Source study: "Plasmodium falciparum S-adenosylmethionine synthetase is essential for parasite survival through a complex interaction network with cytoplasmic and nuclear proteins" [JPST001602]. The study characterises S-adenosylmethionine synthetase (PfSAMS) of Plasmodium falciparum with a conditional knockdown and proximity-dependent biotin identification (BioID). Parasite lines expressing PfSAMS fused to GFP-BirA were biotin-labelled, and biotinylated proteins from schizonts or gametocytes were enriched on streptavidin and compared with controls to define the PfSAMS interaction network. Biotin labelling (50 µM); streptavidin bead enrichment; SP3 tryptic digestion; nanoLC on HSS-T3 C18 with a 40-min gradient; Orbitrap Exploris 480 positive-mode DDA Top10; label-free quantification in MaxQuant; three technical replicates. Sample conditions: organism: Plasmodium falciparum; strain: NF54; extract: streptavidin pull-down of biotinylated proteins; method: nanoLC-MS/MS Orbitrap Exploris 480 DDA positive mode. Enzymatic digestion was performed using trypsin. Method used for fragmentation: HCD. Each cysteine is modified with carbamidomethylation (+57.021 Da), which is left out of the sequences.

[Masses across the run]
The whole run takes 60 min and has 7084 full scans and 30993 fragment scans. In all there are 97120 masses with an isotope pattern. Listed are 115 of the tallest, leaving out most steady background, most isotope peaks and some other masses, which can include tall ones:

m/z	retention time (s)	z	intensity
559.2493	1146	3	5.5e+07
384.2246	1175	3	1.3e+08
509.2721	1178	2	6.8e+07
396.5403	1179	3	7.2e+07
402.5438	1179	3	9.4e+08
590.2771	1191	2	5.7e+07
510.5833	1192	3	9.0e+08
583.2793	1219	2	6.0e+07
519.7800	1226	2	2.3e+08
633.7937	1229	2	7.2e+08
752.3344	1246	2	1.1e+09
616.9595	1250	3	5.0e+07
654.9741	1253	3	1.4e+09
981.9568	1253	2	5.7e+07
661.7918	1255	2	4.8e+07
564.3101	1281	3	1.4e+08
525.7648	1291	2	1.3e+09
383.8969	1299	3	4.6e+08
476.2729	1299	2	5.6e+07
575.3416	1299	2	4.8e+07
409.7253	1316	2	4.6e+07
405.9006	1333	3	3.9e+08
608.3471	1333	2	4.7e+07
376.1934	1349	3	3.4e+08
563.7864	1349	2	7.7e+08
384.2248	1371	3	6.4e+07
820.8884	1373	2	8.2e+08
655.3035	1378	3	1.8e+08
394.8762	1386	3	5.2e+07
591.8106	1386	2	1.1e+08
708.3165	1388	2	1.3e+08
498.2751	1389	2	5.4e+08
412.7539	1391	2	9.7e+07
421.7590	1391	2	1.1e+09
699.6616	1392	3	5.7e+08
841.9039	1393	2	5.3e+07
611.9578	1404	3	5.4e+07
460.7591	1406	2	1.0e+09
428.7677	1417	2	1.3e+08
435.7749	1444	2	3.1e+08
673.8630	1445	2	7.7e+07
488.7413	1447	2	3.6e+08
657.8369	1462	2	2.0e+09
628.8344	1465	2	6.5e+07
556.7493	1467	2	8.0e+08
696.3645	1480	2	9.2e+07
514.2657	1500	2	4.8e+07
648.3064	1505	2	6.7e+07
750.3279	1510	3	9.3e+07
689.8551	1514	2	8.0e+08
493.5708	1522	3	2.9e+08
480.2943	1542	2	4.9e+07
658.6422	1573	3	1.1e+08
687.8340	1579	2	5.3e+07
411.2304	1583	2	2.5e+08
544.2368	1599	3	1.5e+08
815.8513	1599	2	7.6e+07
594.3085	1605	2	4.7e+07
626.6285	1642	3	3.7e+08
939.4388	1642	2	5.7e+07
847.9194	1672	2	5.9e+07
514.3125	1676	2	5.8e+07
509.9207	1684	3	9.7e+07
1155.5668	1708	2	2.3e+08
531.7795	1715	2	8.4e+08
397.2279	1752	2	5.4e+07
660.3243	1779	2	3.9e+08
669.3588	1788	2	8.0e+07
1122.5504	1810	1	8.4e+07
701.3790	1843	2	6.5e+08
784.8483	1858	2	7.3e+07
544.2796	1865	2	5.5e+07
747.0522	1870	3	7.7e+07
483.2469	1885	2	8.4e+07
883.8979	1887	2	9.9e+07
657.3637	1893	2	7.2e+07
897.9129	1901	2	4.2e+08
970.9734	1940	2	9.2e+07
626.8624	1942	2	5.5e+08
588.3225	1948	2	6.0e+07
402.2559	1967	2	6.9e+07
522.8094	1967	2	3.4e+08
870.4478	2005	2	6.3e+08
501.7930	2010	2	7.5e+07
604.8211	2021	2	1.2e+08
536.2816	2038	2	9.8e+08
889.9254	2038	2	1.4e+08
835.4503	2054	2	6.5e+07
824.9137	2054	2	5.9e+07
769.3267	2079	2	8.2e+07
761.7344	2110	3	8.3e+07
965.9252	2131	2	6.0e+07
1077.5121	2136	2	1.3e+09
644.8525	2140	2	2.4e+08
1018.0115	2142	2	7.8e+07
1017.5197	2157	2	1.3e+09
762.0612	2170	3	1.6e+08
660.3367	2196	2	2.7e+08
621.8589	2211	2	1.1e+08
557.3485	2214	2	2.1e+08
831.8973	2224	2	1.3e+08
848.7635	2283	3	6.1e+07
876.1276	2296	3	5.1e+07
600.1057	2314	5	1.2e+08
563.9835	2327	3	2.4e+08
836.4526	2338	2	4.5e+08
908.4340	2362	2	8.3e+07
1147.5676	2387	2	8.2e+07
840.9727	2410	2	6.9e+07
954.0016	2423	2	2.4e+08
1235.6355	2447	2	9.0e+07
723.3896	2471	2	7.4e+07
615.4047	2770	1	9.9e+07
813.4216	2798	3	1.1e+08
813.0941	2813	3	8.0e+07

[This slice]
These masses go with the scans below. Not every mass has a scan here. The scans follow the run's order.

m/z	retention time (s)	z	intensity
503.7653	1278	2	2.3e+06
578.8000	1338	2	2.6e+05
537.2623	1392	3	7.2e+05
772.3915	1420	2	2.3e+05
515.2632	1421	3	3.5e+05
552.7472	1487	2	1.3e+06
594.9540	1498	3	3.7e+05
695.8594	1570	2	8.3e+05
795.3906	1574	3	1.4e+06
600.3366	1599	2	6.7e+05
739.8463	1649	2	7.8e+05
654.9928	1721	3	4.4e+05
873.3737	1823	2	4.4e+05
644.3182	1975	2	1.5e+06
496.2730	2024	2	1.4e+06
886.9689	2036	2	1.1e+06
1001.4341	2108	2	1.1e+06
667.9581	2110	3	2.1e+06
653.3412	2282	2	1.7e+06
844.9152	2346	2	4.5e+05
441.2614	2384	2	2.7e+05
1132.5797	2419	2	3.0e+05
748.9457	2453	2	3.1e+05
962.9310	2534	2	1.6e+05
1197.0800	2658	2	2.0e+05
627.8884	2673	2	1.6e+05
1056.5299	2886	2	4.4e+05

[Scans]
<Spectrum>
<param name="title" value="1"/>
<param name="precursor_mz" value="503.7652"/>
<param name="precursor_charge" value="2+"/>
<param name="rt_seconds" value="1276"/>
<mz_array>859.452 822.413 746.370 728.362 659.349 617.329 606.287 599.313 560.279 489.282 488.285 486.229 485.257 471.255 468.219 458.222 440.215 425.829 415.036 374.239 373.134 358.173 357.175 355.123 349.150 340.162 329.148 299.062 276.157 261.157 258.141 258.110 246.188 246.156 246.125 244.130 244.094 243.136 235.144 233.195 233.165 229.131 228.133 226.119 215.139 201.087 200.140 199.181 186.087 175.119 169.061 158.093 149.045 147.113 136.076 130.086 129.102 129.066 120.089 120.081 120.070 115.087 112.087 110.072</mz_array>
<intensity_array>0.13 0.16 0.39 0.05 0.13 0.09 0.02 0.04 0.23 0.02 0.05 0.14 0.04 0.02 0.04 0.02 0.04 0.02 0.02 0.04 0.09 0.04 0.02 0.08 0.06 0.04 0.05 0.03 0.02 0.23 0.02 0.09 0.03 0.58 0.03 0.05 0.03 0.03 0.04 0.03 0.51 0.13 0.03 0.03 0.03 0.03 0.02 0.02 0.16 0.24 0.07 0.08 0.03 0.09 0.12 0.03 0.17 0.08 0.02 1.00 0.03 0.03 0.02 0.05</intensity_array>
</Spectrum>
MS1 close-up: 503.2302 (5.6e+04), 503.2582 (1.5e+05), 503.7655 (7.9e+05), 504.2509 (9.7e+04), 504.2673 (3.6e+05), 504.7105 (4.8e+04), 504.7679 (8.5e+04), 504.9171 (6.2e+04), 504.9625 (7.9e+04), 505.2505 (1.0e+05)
Top candidate: FLEENINK
Estimated probability: 0.99
Also possible: none found
Fragment ions:
147.113: y1 +K
374.239: y3 +IN
488.285: y4 +N
617.329: y5 +E
859.452: y7 +LE
261.157: b2 +FL
746.370: b6
129.102: y1-H2O
130.086: y1-NH3
244.130: y2-NH3
471.255: y4-NH3
599.313: y5-H2O
728.362: b6-H2O
233.165: a2
200.140: internal-NI-CO
215.139: internal-LE-CO
228.133: internal-NI
243.136: internal-LE
244.094: internal-EN
355.123: internal-EEN-H2O
357.175: internal-ENI
373.134: internal-EEN
120.081: imm. F

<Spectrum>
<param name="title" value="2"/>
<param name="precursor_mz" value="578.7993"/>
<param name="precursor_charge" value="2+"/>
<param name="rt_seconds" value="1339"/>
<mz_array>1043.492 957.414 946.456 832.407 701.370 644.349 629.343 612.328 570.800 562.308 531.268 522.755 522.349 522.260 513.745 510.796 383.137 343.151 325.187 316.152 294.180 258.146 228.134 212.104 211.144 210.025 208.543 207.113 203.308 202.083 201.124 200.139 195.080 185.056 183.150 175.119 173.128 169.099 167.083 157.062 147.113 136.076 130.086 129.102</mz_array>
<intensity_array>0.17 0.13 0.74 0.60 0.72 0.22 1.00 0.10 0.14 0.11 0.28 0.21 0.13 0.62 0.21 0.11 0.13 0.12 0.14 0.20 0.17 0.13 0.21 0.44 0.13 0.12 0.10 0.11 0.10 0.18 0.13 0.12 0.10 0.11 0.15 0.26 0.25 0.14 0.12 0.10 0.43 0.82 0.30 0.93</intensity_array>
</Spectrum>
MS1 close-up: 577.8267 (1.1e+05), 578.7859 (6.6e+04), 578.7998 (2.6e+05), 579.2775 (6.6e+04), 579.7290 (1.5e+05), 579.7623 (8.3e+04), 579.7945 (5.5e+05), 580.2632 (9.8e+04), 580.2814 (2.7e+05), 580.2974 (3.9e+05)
Top candidate: LPNMGINNQR
Estimated probability: 0.99
Also possible: none found
Fragment ions:
175.119: y1 +R
531.268: y4 +NNQ
644.349: y5 +I
701.370: y6 +G
832.407: y7 +M
946.456: y8 +N
1043.492: y9 +P
522.260: y9++
211.144: b2 +LP
325.187: b3 +N
513.745: y9-NH3++
183.150: a2

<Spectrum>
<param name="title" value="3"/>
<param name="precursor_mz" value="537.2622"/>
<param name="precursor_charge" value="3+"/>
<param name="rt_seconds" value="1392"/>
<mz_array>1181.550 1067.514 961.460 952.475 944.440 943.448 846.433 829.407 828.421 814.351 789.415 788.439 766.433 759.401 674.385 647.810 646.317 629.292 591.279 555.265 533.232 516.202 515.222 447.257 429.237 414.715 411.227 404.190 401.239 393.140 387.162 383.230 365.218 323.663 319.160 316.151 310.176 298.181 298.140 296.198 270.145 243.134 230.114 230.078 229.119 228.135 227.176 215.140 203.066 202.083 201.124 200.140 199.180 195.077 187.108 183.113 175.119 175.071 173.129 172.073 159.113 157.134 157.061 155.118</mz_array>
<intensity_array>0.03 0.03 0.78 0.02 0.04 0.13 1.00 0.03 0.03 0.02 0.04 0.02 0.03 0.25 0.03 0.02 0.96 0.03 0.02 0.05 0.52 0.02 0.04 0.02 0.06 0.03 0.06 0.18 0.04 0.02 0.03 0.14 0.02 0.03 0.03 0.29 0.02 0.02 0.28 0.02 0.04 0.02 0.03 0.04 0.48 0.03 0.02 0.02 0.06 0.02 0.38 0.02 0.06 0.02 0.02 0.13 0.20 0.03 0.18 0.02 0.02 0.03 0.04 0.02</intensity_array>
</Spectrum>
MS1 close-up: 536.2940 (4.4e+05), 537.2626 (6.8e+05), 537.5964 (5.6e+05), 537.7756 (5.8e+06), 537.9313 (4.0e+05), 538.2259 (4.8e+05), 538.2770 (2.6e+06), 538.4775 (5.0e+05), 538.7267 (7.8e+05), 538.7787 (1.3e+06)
Top candidate: SDIINDYDNIKGDK
Estimated probability: 0.99
Also possible: none found
Fragment ions:
319.160: y3 +GDK
447.257: y4 +K
674.385: y6 +NI
789.415: y7 +D
952.475: y8 +Y
1067.514: y9 +D
1181.550: y10 +N
591.279: y10++
647.810: y11++ +I
203.066: b2 +SD
316.151: b3 +I
429.237: b4 +I
646.317: b11++
298.140: b3-H2O
411.227: b4-H2O
175.071: a2
401.239: a4
393.140: internal-NDY
Likely interfering peptide: IDSLLENDR, 2+, precursor 537.78. Ions: y1 175.119, b2 229.119, y3 404.190, y4 533.232, y6 759.401, y7 846.433, y8 961.460

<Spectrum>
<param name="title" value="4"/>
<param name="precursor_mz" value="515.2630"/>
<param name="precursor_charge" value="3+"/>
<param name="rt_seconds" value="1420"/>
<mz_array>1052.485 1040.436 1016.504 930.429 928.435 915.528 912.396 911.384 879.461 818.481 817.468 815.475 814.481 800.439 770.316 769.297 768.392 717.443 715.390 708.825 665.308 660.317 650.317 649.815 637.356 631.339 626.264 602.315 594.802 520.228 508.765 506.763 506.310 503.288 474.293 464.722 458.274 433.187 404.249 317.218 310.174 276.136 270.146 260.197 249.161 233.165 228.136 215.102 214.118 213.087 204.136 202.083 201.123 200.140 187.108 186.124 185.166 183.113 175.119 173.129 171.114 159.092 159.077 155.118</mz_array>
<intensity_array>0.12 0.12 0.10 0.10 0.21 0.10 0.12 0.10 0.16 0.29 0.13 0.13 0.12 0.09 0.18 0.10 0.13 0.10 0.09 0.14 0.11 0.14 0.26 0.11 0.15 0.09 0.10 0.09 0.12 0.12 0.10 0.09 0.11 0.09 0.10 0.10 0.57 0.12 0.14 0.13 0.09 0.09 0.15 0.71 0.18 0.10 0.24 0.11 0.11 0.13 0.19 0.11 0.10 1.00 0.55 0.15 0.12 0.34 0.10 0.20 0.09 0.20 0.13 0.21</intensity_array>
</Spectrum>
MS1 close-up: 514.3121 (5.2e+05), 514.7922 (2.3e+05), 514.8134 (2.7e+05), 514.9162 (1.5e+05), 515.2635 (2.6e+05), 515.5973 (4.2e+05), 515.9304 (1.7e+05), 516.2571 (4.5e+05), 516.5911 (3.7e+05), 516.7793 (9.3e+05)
Top candidate: NIQFICHQNEIK
Estimated probability: 0.99
Also possible: none found
Fragment ions:
260.197: y2 +IK
503.288: y4 +NE
631.339: y5 +Q
768.392: y6 +H
928.435: y7 +C
464.722: y7++
594.802: y9++ +FI
228.136: b2 +NI
649.815: y10-H2O++
650.317: y10-NH3++
200.140: a2

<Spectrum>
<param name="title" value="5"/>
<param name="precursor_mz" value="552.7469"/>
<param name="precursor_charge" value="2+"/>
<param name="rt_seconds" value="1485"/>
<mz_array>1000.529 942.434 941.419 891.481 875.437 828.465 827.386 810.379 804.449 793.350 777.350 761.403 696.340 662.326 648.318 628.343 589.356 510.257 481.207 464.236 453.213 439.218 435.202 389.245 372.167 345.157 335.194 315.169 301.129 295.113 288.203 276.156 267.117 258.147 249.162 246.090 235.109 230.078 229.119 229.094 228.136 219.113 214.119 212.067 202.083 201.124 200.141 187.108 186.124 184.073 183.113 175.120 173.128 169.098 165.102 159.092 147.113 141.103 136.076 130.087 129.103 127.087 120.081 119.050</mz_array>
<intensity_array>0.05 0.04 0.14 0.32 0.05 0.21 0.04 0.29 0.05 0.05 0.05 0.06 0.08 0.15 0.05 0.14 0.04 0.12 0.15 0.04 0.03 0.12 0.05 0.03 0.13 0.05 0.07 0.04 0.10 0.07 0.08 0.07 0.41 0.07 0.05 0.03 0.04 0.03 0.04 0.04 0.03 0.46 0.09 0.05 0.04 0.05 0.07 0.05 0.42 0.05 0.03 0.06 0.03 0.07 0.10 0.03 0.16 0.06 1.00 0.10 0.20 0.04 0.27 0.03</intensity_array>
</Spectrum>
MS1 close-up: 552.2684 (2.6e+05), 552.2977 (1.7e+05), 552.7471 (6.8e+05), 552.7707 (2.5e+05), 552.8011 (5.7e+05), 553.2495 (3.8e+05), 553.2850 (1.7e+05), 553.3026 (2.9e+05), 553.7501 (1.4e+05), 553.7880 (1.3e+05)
Top candidate: YMNWAYEK
Estimated probability: 0.99
Also possible: none found
Fragment ions:
147.113: y1 +K
276.156: y2 +E
439.218: y3 +Y
510.257: y4 +A
696.340: y5 +W
810.379: y6 +N
941.419: y7 +M
295.113: b2 +YM
129.103: y1-H2O
130.087: y1-NH3
258.147: y2-H2O
793.350: y6-NH3
267.117: a2
372.167: internal-NWA
136.076: imm. Y
159.092: imm. W
Likely interfering peptide: NVSNLLESTK, 2+, precursor 552.80. Ions: b2 214.119, y3 335.194, y4 464.236, y7 804.449, y8 891.481

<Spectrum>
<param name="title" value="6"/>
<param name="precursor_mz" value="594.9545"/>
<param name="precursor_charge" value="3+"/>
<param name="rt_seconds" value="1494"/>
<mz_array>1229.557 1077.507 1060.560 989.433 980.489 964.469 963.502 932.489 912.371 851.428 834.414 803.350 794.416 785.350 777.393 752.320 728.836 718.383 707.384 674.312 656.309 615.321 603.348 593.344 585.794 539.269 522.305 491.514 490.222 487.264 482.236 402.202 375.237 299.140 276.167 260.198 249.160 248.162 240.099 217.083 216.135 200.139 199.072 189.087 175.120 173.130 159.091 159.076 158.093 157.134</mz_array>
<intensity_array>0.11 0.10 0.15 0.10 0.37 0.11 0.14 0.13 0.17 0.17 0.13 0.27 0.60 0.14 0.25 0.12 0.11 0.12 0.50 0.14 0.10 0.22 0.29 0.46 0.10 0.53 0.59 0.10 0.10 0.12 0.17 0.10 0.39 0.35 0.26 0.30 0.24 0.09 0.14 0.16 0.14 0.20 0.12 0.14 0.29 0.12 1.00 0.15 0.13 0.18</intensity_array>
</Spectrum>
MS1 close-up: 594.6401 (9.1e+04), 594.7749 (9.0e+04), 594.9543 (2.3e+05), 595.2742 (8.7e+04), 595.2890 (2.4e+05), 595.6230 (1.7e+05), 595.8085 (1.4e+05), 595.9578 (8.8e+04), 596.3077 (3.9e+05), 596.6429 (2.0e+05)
Top candidate: SKGEANSEWSNAFVTR
Estimated probability: 0.99
Also possible: none found
Fragment ions:
175.120: y1 +R
276.167: y2 +T
375.237: y3 +V
522.305: y4 +F
593.344: y5 +A
707.384: y6 +N
794.416: y7 +S
980.489: y8 +W
216.135: b2 +SK
402.202: b4 +GE
674.312: b7 +ANS
803.350: b8 +E
989.433: b9 +W
158.093: y1-NH3
777.393: y7-NH3
482.236: y8-NH3++
785.350: b8-H2O
189.087: internal-SE-CO
199.072: internal-SE-H2O
217.083: internal-SE
159.091: imm. W

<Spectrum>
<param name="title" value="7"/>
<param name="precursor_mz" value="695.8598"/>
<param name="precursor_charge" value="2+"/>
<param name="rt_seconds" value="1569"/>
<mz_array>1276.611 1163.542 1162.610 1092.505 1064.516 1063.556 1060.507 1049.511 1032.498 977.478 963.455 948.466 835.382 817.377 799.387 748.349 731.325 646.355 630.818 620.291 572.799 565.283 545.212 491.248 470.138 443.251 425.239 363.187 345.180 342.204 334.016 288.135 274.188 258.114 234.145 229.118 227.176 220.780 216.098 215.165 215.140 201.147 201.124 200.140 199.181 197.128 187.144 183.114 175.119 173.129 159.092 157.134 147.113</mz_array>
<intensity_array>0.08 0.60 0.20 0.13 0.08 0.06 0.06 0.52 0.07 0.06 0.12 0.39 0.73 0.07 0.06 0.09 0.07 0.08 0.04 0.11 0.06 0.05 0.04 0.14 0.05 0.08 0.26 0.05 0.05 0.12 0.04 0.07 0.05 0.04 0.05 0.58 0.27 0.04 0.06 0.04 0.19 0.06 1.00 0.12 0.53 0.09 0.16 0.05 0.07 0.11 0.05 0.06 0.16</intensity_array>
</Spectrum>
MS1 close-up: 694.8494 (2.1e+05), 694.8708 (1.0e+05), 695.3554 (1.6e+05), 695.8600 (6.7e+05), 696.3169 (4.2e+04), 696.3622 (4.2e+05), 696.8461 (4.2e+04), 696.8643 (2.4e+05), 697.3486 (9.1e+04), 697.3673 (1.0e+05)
Top candidate: DILTLSQEQESK
Estimated probability: 0.99
Also possible: none found
Fragment ions:
147.113: y1 +K
234.145: y2 +S
363.187: y3 +E
491.248: y4 +Q
620.291: y5 +E
748.349: y6 +Q
835.382: y7 +S
948.466: y8 +L
1049.511: y9 +T
1162.610: y10 +L
229.118: b2 +DI
342.204: b3 +L
443.251: b4 +T
345.180: y3-H2O
731.325: y6-NH3
817.377: y7-H2O
1032.498: y9-NH3
572.799: y10-H2O++
425.239: b4-H2O
201.124: a2
187.144: internal-LT-CO
197.128: internal-LT-H2O
199.181: internal-IL-CO
215.140: internal-LT
216.098: internal-SQ
227.176: internal-IL

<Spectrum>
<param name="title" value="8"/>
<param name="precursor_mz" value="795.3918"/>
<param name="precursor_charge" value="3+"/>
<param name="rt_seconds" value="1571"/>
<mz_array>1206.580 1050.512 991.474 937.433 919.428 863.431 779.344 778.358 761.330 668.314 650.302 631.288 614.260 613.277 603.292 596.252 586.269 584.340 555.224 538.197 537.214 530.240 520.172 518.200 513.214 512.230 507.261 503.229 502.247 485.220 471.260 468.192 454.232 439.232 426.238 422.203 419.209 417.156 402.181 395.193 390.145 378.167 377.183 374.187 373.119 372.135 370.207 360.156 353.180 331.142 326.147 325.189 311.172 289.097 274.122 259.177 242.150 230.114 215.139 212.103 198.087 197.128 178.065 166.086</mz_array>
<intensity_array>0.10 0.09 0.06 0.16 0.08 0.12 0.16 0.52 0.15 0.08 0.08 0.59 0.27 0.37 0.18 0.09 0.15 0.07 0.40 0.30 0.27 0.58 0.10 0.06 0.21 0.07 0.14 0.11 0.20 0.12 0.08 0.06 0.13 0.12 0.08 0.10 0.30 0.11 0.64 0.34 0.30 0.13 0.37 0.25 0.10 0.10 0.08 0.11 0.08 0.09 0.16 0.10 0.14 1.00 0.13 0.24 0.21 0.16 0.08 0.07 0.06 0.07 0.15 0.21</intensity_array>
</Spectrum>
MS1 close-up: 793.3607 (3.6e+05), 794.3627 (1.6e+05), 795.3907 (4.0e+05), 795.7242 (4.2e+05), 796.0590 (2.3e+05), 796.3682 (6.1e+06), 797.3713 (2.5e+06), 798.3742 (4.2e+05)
Top candidate: ELDIHTNNIQNTQDQITQMK
Estimated probability: 0.90
Also possible: none found
Fragment ions:
507.261: y4
863.431: y7 +DQI
991.474: y8 +Q
1206.580: y10 +NT
937.433: b8
1050.512: b9 +I
919.428: b8-H2O
215.139: a2

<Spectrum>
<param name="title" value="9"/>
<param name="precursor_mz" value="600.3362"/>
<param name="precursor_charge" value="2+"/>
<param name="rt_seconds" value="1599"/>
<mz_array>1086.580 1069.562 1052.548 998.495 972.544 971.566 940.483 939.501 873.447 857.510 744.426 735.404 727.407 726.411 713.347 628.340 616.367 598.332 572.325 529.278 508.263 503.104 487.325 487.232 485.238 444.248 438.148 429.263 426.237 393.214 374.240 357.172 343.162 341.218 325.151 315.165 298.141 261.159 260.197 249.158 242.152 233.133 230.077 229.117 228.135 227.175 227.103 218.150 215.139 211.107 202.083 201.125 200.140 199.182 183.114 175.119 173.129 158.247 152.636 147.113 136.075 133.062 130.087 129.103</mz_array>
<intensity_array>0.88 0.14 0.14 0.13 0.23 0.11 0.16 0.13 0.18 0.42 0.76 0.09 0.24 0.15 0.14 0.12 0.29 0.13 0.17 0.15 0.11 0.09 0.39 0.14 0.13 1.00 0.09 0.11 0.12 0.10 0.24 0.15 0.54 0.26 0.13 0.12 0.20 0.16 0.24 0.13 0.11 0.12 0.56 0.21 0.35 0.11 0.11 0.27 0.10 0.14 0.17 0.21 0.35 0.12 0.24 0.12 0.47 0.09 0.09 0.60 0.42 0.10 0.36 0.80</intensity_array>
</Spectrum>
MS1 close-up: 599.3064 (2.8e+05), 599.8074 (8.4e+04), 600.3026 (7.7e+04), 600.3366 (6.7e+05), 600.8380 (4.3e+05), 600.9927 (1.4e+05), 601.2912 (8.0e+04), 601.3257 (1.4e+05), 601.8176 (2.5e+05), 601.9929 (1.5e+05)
Top candidate: INN(+0.98)IQELNIK
Estimated probability: 0.95
Also possible: IN(+0.98)NIQELNIK [0.05]
Fragment ions for the leading candidate:
147.113: y1 +K
260.197: y2 +I
374.240: y3 +N
487.325: y4 +L
616.367: y5 +E
744.426: y6 +Q
857.510: y7 +I
429.263: y7++
972.544: y8 +N(+0.98)
1086.580: y9 +N
228.135: b2 +IN
343.162: b3 +N(+0.98)
713.347: b6 +IQE
940.483: b8 +LN
129.103: y1-H2O
130.087: y1-NH3
726.411: y6-H2O
1069.562: y9-NH3
211.107: b2-NH3
325.151: b3-H2O
200.140: a2
315.165: a3
201.125: internal-N(+0.98)I-CO
202.083: internal-NN(+0.98)-CO
229.117: internal-N(+0.98)I
230.077: internal-NN(+0.98)
242.152: internal-IQ
341.218: internal-LNI
485.238: internal-QELN

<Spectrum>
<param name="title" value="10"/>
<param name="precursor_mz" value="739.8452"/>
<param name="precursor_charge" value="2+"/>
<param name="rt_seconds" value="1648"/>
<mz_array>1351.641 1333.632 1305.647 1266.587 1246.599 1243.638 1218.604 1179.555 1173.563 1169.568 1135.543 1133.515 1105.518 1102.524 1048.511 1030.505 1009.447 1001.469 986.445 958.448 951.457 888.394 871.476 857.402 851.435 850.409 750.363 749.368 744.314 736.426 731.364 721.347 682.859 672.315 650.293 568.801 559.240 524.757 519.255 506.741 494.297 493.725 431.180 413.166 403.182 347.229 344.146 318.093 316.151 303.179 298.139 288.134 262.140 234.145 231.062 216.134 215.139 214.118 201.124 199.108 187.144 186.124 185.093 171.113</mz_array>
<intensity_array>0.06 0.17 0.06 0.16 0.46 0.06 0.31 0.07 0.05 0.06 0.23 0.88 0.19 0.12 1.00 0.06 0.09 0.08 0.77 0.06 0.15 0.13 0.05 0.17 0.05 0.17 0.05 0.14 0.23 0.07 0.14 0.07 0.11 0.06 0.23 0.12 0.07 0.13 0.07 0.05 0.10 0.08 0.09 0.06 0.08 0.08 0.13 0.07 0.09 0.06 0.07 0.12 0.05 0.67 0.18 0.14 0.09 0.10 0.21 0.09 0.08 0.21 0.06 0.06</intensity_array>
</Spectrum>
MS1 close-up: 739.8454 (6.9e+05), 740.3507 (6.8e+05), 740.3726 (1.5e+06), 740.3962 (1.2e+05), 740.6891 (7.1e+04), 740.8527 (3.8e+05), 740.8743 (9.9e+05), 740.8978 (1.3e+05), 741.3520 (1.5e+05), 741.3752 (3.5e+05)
Top candidate: unidentified
Some peaks fit a peptide that may have been co-isolated: DIDREDIEFISK, 2+, precursor 740.37. Ions: y2 234.145, b3 344.146, y3 347.229, y4 494.297, y6 736.426, b6 744.314, b7 857.402, b8 986.445, b9 1133.515, b10 1246.599, b11 1333.632

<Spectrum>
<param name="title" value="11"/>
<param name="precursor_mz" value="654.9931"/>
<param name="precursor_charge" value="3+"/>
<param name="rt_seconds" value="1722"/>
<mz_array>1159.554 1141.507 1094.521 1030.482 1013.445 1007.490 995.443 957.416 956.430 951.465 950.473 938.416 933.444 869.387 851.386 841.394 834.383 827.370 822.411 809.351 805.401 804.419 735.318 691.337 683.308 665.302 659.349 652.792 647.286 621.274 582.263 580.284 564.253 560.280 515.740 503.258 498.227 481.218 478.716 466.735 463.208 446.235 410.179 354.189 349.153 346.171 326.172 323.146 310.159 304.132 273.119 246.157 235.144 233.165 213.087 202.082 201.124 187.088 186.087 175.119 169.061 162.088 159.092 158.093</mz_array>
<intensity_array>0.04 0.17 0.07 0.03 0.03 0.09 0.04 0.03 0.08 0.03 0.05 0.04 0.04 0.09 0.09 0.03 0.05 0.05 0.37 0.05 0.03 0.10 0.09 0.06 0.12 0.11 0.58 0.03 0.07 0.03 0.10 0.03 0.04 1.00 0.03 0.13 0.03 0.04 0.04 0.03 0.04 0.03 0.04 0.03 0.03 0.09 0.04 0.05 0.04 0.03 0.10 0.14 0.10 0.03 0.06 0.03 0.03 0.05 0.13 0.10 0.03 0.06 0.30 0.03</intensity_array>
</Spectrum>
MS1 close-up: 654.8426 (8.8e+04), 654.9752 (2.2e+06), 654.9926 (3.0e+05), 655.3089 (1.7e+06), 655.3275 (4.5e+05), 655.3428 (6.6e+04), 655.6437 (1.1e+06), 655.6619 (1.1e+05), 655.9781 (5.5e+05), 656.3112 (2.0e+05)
Top candidate: none found

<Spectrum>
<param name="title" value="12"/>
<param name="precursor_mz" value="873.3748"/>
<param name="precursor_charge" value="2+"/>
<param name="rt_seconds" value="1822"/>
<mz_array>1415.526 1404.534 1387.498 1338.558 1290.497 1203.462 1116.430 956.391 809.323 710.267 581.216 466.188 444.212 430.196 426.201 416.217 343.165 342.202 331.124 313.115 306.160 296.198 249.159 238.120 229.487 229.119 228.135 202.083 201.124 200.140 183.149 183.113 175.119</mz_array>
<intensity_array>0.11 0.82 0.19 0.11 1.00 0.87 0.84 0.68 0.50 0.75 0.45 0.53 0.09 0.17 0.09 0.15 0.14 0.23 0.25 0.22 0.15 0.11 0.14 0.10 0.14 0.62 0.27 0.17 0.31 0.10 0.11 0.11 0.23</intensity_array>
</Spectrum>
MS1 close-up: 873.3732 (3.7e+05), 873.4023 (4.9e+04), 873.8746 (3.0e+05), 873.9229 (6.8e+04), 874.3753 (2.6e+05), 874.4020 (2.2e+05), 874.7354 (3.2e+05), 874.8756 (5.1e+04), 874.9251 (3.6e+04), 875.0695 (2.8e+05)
Top candidate: LDINSSCFVEDCMR
Estimated probability: 0.99
Also possible: none found
Fragment ions:
175.119: y1 +R
306.160: y2 +M
466.188: y3 +C
581.216: y4 +D
710.267: y5 +E
809.323: y6 +V
956.391: y7 +F
1116.430: y8 +C
1203.462: y9 +S
1290.497: y10 +S
1404.534: y11 +N
229.119: b2 +LD
342.202: b3 +I
1387.498: y11-NH3
201.124: a2
200.140: internal-IN-CO
202.083: internal-NS
228.135: internal-IN
430.196: internal-DINS

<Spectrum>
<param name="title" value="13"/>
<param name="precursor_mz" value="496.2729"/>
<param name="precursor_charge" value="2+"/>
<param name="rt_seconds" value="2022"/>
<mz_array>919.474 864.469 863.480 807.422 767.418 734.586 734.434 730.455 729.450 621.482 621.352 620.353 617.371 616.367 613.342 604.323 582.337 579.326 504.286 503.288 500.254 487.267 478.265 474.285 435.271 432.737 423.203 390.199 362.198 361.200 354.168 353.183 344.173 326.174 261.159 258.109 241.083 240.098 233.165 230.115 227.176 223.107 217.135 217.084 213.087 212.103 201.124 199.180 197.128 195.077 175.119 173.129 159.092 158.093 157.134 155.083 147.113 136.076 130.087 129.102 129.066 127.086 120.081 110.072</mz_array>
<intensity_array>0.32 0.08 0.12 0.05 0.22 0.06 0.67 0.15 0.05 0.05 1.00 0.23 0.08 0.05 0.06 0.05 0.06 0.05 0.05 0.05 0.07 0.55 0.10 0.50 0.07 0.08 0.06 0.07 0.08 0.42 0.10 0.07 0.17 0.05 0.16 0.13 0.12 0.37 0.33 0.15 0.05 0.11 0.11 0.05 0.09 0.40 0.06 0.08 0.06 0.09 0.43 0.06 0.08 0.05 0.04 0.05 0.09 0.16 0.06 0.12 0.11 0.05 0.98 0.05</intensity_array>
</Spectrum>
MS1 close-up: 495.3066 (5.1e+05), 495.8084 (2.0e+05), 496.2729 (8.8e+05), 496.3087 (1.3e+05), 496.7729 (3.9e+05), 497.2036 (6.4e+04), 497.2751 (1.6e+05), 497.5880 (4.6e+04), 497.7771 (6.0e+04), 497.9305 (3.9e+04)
Top candidate: QEIFLWR
Estimated probability: 0.99
Also possible: none found
Fragment ions:
175.119: y1 +R
361.200: y2 +W
474.285: y3 +L
621.352: y4 +F
734.434: y5 +I
863.480: y6 +E
258.109: b2 +QE
158.093: y1-NH3
344.173: y2-NH3
604.323: y4-NH3
240.098: b2-H2O
241.083: b2-NH3
353.183: b3-H2O
354.168: b3-NH3
500.254: b4-H2O
613.342: b5-H2O
230.115: a2
487.267: precursor-H2O++
233.165: internal-IF-CO
261.159: internal-IF
503.288: internal-EIFL
120.081: imm. F
159.092: imm. W

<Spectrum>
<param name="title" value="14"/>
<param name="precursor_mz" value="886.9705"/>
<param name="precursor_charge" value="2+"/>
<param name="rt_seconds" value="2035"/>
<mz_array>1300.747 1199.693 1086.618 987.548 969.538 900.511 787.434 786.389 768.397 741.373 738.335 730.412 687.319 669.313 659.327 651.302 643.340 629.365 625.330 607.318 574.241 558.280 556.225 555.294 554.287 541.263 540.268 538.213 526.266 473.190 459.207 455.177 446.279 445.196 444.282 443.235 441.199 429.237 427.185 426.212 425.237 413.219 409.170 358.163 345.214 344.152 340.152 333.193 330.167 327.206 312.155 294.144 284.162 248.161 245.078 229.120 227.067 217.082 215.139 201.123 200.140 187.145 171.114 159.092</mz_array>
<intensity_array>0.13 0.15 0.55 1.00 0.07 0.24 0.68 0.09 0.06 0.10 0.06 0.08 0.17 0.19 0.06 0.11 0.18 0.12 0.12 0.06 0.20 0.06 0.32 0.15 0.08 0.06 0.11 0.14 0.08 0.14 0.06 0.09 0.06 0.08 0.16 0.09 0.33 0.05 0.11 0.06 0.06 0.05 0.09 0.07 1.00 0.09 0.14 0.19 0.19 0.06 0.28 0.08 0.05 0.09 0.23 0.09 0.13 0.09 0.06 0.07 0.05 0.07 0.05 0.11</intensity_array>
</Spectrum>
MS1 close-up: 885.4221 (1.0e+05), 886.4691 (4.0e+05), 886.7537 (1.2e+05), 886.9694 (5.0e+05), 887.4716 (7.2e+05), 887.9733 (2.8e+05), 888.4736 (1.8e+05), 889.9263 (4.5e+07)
Top candidate: EDLDTLVSIGTGQVPTK
Estimated probability: 0.99
Also possible: none found
Fragment ions:
248.161: y2 +TK
345.214: y3 +P
444.282: y4 +V
629.365: y6 +GQ
730.412: y7 +T
787.434: y8 +G
900.511: y9 +I
987.548: y10 +S
1086.618: y11 +V
1199.693: y12 +L
1300.747: y13 +T
245.078: b2 +ED
358.163: b3 +L
473.190: b4 +D
574.241: b5 +T
687.319: b6 +L
786.389: b7 +V
327.206: y3-H2O
969.538: y10-H2O
227.067: b2-H2O
340.152: b3-H2O
455.177: b4-H2O
556.225: b5-H2O
669.313: b6-H2O
217.082: a2
330.167: a3
445.196: a4
659.327: a6
171.114: internal-IG
187.145: internal-TL-CO
201.123: internal-SI
215.139: internal-TL
229.120: internal-DL
429.237: internal-DTLV

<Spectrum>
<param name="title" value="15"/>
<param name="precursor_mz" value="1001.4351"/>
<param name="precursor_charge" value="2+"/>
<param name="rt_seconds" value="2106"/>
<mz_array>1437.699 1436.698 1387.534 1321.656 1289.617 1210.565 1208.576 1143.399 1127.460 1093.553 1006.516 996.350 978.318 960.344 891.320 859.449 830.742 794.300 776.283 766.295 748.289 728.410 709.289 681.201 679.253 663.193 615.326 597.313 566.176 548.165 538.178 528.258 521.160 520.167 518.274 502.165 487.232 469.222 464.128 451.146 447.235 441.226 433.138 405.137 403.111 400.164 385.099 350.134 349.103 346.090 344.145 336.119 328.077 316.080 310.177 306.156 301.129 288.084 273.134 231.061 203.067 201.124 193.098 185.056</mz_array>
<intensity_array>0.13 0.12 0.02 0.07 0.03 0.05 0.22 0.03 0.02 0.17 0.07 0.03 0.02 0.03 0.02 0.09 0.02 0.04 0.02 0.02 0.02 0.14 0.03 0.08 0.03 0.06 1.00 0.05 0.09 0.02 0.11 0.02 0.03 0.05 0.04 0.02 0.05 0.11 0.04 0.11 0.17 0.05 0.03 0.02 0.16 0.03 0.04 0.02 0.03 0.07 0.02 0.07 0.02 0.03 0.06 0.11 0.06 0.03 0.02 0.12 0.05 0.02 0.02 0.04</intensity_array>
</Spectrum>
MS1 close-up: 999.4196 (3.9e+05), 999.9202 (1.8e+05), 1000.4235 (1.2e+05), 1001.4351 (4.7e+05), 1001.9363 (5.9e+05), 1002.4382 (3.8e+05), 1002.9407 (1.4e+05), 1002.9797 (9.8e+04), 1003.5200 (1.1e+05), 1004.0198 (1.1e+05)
Top candidate: DDDGYDLDSFMIPAHYK
Estimated probability: 0.99
Also possible: none found
Fragment ions:
310.177: y2 +YK
447.235: y3 +H
518.274: y4 +A
615.326: y5 +P
728.410: y6 +I
859.449: y7 +M
1006.516: y8 +F
1093.553: y9 +S
1208.576: y10 +D
1321.656: y11 +L
1436.698: y12 +D
231.061: b2 +DD
346.090: b3 +D
403.111: b4 +G
566.176: b5 +Y
681.201: b6 +D
996.350: b9 +LDS
1143.399: b10 +F
1387.534: b12 +MI
328.077: b3-H2O
385.099: b4-H2O
548.165: b5-H2O
663.193: b6-H2O
776.283: b7-H2O
978.318: b9-H2O
203.067: a2
538.178: a5
273.134: internal-HY-CO
288.084: internal-DDG
301.129: internal-HY
306.156: internal-PAH
336.119: internal-DGY
344.145: internal-DLD
350.134: internal-DSF
451.146: internal-DDGY
469.222: internal-PAHY
1437.699: y12 isotope

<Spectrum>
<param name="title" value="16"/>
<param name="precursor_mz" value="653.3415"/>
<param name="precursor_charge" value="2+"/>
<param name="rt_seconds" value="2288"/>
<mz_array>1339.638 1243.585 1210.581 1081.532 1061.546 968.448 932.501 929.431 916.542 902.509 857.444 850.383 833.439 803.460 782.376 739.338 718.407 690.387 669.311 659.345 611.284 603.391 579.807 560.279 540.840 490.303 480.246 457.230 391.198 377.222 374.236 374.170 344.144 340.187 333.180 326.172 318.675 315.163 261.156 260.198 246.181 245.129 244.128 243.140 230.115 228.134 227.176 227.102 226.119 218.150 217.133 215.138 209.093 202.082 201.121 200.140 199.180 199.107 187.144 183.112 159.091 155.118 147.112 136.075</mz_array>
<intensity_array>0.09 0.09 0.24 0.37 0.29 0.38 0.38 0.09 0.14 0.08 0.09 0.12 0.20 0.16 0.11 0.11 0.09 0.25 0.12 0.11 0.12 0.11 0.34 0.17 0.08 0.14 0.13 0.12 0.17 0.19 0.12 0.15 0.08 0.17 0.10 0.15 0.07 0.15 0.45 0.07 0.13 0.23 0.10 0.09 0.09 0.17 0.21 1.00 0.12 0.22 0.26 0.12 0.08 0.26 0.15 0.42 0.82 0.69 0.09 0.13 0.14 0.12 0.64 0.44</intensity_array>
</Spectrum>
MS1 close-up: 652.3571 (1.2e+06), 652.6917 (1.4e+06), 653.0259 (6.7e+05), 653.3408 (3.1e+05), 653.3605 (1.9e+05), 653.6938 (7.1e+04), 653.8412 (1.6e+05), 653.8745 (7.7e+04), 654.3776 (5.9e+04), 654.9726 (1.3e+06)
Top candidate: FPEVDDLIMVK
Estimated probability: 0.99
Also possible: none found
Fragment ions:
147.112: y1 +K
246.181: y2 +V
377.222: y3 +M
490.303: y4 +I
603.391: y5 +L
718.407: y6 +D
833.439: y7 +D
932.501: y8 +V
1061.546: y9 +E
579.807: y10++ +P
245.129: b2 +FP
374.170: b3 +E
217.133: a2
326.172: internal-PEV
344.144: internal-EVD
457.230: internal-DDLI
669.311: internal-PEVDDL

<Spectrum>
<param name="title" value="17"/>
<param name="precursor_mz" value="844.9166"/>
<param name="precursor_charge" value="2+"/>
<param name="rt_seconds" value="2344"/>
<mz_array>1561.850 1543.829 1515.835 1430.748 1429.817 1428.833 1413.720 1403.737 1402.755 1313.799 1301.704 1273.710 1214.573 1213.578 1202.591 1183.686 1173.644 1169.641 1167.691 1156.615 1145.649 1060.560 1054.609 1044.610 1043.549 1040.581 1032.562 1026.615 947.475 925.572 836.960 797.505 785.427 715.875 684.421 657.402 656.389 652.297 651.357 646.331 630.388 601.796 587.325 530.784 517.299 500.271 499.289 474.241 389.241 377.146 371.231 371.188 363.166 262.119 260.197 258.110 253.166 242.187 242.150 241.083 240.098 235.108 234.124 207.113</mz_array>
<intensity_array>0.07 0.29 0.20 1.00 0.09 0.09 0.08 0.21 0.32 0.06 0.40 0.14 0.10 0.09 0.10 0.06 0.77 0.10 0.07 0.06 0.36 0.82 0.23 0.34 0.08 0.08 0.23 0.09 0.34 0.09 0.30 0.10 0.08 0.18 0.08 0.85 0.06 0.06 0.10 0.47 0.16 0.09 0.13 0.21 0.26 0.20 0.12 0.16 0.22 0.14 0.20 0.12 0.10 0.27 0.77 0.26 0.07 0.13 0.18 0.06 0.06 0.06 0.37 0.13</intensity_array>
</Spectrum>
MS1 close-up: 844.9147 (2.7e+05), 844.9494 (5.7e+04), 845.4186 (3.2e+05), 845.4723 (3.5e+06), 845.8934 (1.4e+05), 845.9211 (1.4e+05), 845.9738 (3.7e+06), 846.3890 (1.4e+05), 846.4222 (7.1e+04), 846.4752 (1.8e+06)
Top candidate: AYQISFDLVDFENK
Estimated probability: 0.25
Also possible: none found
Fragment ions:
652.297: y5
1213.578: y10
235.108: b2 +AY
363.166: b3 +Q
207.113: a2
1214.573: y10 isotope

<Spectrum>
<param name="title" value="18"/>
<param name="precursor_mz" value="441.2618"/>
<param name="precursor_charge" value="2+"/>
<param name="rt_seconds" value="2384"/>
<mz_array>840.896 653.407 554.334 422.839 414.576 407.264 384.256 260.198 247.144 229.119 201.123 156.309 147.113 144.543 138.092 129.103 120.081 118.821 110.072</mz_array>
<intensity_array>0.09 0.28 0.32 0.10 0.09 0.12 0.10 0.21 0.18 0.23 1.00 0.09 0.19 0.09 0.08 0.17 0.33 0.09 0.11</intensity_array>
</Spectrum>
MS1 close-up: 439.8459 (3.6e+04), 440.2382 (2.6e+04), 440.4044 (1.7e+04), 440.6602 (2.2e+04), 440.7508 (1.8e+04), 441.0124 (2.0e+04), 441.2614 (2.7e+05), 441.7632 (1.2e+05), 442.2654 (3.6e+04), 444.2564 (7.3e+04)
Top candidate: DLVFFLK
Estimated probability: 0.99
Also possible: none found
Fragment ions:
147.113: y1 +K
260.198: y2 +L
407.264: y3 +F
554.334: y4 +F
653.407: y5 +V
229.119: b2 +DL
129.103: y1-H2O
201.123: a2
247.144: internal-VF
120.081: imm. F

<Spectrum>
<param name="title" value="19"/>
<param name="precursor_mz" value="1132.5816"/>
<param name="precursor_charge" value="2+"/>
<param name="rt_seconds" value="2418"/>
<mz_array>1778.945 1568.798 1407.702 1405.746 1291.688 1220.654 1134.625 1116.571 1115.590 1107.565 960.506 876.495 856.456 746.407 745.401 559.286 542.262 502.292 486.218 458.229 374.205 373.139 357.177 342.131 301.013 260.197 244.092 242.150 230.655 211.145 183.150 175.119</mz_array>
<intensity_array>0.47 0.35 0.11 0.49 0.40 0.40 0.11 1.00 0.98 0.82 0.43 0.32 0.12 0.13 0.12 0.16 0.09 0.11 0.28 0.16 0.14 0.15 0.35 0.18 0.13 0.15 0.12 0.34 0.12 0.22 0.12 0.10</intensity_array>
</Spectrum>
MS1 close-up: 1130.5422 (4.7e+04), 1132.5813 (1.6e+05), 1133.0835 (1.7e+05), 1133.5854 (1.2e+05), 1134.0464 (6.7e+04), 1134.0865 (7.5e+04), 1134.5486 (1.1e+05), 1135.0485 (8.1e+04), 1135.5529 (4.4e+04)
Top candidate: LQDEPLYNAIFSQNLEEIK
Estimated probability: 0.99
Also possible: none found
Fragment ions:
260.197: y2 +IK
745.401: y6
960.506: y8 +SQ
1107.565: y9 +F
1220.654: y10 +I
1291.688: y11 +A
1405.746: y12 +N
1568.798: y13 +Y
1778.945: y15 +PL
242.150: b2 +LQ
357.177: b3 +D
486.218: b4 +E
183.150: internal-PL-CO
211.145: internal-PL
244.092: internal-QD
342.131: internal-DEP
374.205: internal-PLY
559.286: internal-PLYNA

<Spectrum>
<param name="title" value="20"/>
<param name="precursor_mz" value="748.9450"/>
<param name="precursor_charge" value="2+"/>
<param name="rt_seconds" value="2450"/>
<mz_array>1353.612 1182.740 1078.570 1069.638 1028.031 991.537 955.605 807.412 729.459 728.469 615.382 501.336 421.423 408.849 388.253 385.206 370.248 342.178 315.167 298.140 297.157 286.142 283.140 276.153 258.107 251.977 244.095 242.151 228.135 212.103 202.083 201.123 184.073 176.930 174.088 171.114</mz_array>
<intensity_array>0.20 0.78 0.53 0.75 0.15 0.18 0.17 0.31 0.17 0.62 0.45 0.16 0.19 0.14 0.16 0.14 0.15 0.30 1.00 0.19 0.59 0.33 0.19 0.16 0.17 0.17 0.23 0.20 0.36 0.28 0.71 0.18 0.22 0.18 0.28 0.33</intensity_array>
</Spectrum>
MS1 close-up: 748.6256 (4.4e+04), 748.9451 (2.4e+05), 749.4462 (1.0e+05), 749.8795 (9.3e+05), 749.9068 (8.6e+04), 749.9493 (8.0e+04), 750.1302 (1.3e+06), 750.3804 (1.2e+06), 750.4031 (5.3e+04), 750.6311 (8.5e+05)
Top candidate: NSIINNIINLQLK
Estimated probability: 0.99
Also possible: none found
Fragment ions:
388.253: y3 +QLK
501.336: y4 +L
615.382: y5 +N
728.469: y6 +I
955.605: y8 +NI
1069.638: y9 +N
1182.740: y10 +I
202.083: b2 +NS
315.167: b3 +I
370.248: y3-H2O
184.073: b2-H2O
297.157: b3-H2O
298.140: b3-NH3
174.088: a2
201.123: internal-SI
228.135: internal-IN
242.151: internal-LQ
342.178: internal-INN
Likely interfering peptide: VADALTNAVAHVDDMPNALSALSDLHAHK, 4+, precursor 749.88. Ions: b2 171.114, b3 286.142, y7 807.412, y9 991.537, y10 1078.570

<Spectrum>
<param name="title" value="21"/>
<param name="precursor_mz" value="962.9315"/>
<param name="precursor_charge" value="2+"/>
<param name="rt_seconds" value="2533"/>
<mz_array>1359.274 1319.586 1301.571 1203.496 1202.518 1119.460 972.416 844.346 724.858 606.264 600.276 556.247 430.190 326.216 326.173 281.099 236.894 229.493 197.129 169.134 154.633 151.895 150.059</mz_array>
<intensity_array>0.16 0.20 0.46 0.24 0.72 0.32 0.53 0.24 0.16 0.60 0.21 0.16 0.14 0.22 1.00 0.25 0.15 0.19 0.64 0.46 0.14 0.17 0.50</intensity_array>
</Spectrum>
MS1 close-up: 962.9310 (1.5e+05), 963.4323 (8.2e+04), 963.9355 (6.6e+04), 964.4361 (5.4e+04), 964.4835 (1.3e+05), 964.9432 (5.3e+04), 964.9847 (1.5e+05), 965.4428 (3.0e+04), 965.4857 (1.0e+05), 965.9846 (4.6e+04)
Top candidate: DSFHLDEQFTVPVEMM
Estimated probability: 0.90
Also possible: none found
Fragment ions:
150.059: y1 +M
281.099: y2 +M
606.264: y5 +PVE
600.276: b5
844.346: b7 +DE
972.416: b8 +Q
1119.460: b9 +F
1319.586: b11 +TV
1202.518: b10-H2O
1203.496: b10-NH3
1301.571: b11-H2O
169.134: internal-VP-CO
197.129: internal-VP
326.173: internal-PVE

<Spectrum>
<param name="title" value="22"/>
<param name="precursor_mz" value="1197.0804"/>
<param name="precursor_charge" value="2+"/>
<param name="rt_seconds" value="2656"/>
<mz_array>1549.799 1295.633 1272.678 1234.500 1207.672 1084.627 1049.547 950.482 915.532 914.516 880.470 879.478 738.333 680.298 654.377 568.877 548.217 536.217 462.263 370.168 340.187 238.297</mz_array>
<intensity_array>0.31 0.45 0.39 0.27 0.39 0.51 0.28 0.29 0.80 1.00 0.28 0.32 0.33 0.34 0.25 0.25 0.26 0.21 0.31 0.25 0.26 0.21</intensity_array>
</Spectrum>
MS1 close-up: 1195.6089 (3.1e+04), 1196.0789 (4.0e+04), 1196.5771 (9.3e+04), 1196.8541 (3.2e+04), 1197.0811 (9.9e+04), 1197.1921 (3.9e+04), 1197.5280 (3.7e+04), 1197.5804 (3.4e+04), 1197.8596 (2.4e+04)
Top candidate: unassigned

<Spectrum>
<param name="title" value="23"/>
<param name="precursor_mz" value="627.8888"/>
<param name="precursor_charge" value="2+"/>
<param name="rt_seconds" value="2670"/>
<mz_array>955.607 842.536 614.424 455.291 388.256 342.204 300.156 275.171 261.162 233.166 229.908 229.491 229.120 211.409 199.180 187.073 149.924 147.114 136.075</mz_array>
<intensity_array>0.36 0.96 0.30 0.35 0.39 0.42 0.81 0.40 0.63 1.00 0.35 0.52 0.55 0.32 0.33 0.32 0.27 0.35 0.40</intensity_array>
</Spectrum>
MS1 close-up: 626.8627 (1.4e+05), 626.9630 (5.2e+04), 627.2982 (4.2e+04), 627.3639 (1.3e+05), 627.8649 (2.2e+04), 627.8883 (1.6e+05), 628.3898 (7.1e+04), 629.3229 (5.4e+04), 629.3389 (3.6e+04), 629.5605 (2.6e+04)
Top candidate: ADIIIDILLQK
Estimated probability: 0.99
Also possible: none found
Fragment ions:
147.114: y1 +K
275.171: y2 +Q
388.256: y3 +L
614.424: y5 +IL
842.536: y7 +ID
187.073: b2 +AD
300.156: b3 +I
229.120: internal-DI
342.204: internal-DII
455.291: internal-DIII

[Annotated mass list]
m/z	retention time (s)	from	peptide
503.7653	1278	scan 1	FLEENINK
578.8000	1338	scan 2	LPNMGINNQR
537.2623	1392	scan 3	SDIINDYDNIKGDK
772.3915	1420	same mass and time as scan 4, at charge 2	NIQFICHQNEIK
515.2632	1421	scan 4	NIQFICHQNEIK
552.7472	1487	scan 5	YMNWAYEK
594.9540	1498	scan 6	SKGEANSEWSNAFVTR
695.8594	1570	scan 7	DILTLSQEQESK
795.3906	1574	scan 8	ELDIHTNNIQNTQDQITQMK
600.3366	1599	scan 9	INN(+0.98)IQELNIK (site uncertain)
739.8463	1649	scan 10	unknown
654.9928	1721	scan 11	unknown
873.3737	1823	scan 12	LDINSSCFVEDCMR
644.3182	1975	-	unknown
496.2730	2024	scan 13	QEIFLWR
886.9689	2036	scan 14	EDLDTLVSIGTGQVPTK
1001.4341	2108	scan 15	DDDGYDLDSFMIPAHYK
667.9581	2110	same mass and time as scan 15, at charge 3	DDDGYDLDSFMIPAHYK
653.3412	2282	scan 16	FPEVDDLIMVK
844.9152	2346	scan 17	AYQISFDLVDFENK (only a guess)
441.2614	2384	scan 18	DLVFFLK
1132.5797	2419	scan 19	LQDEPLYNAIFSQNLEEIK
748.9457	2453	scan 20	NSIINNIINLQLK
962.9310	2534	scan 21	DSFHLDEQFTVPVEMM
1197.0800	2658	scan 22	unknown
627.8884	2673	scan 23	ADIIIDILLQK
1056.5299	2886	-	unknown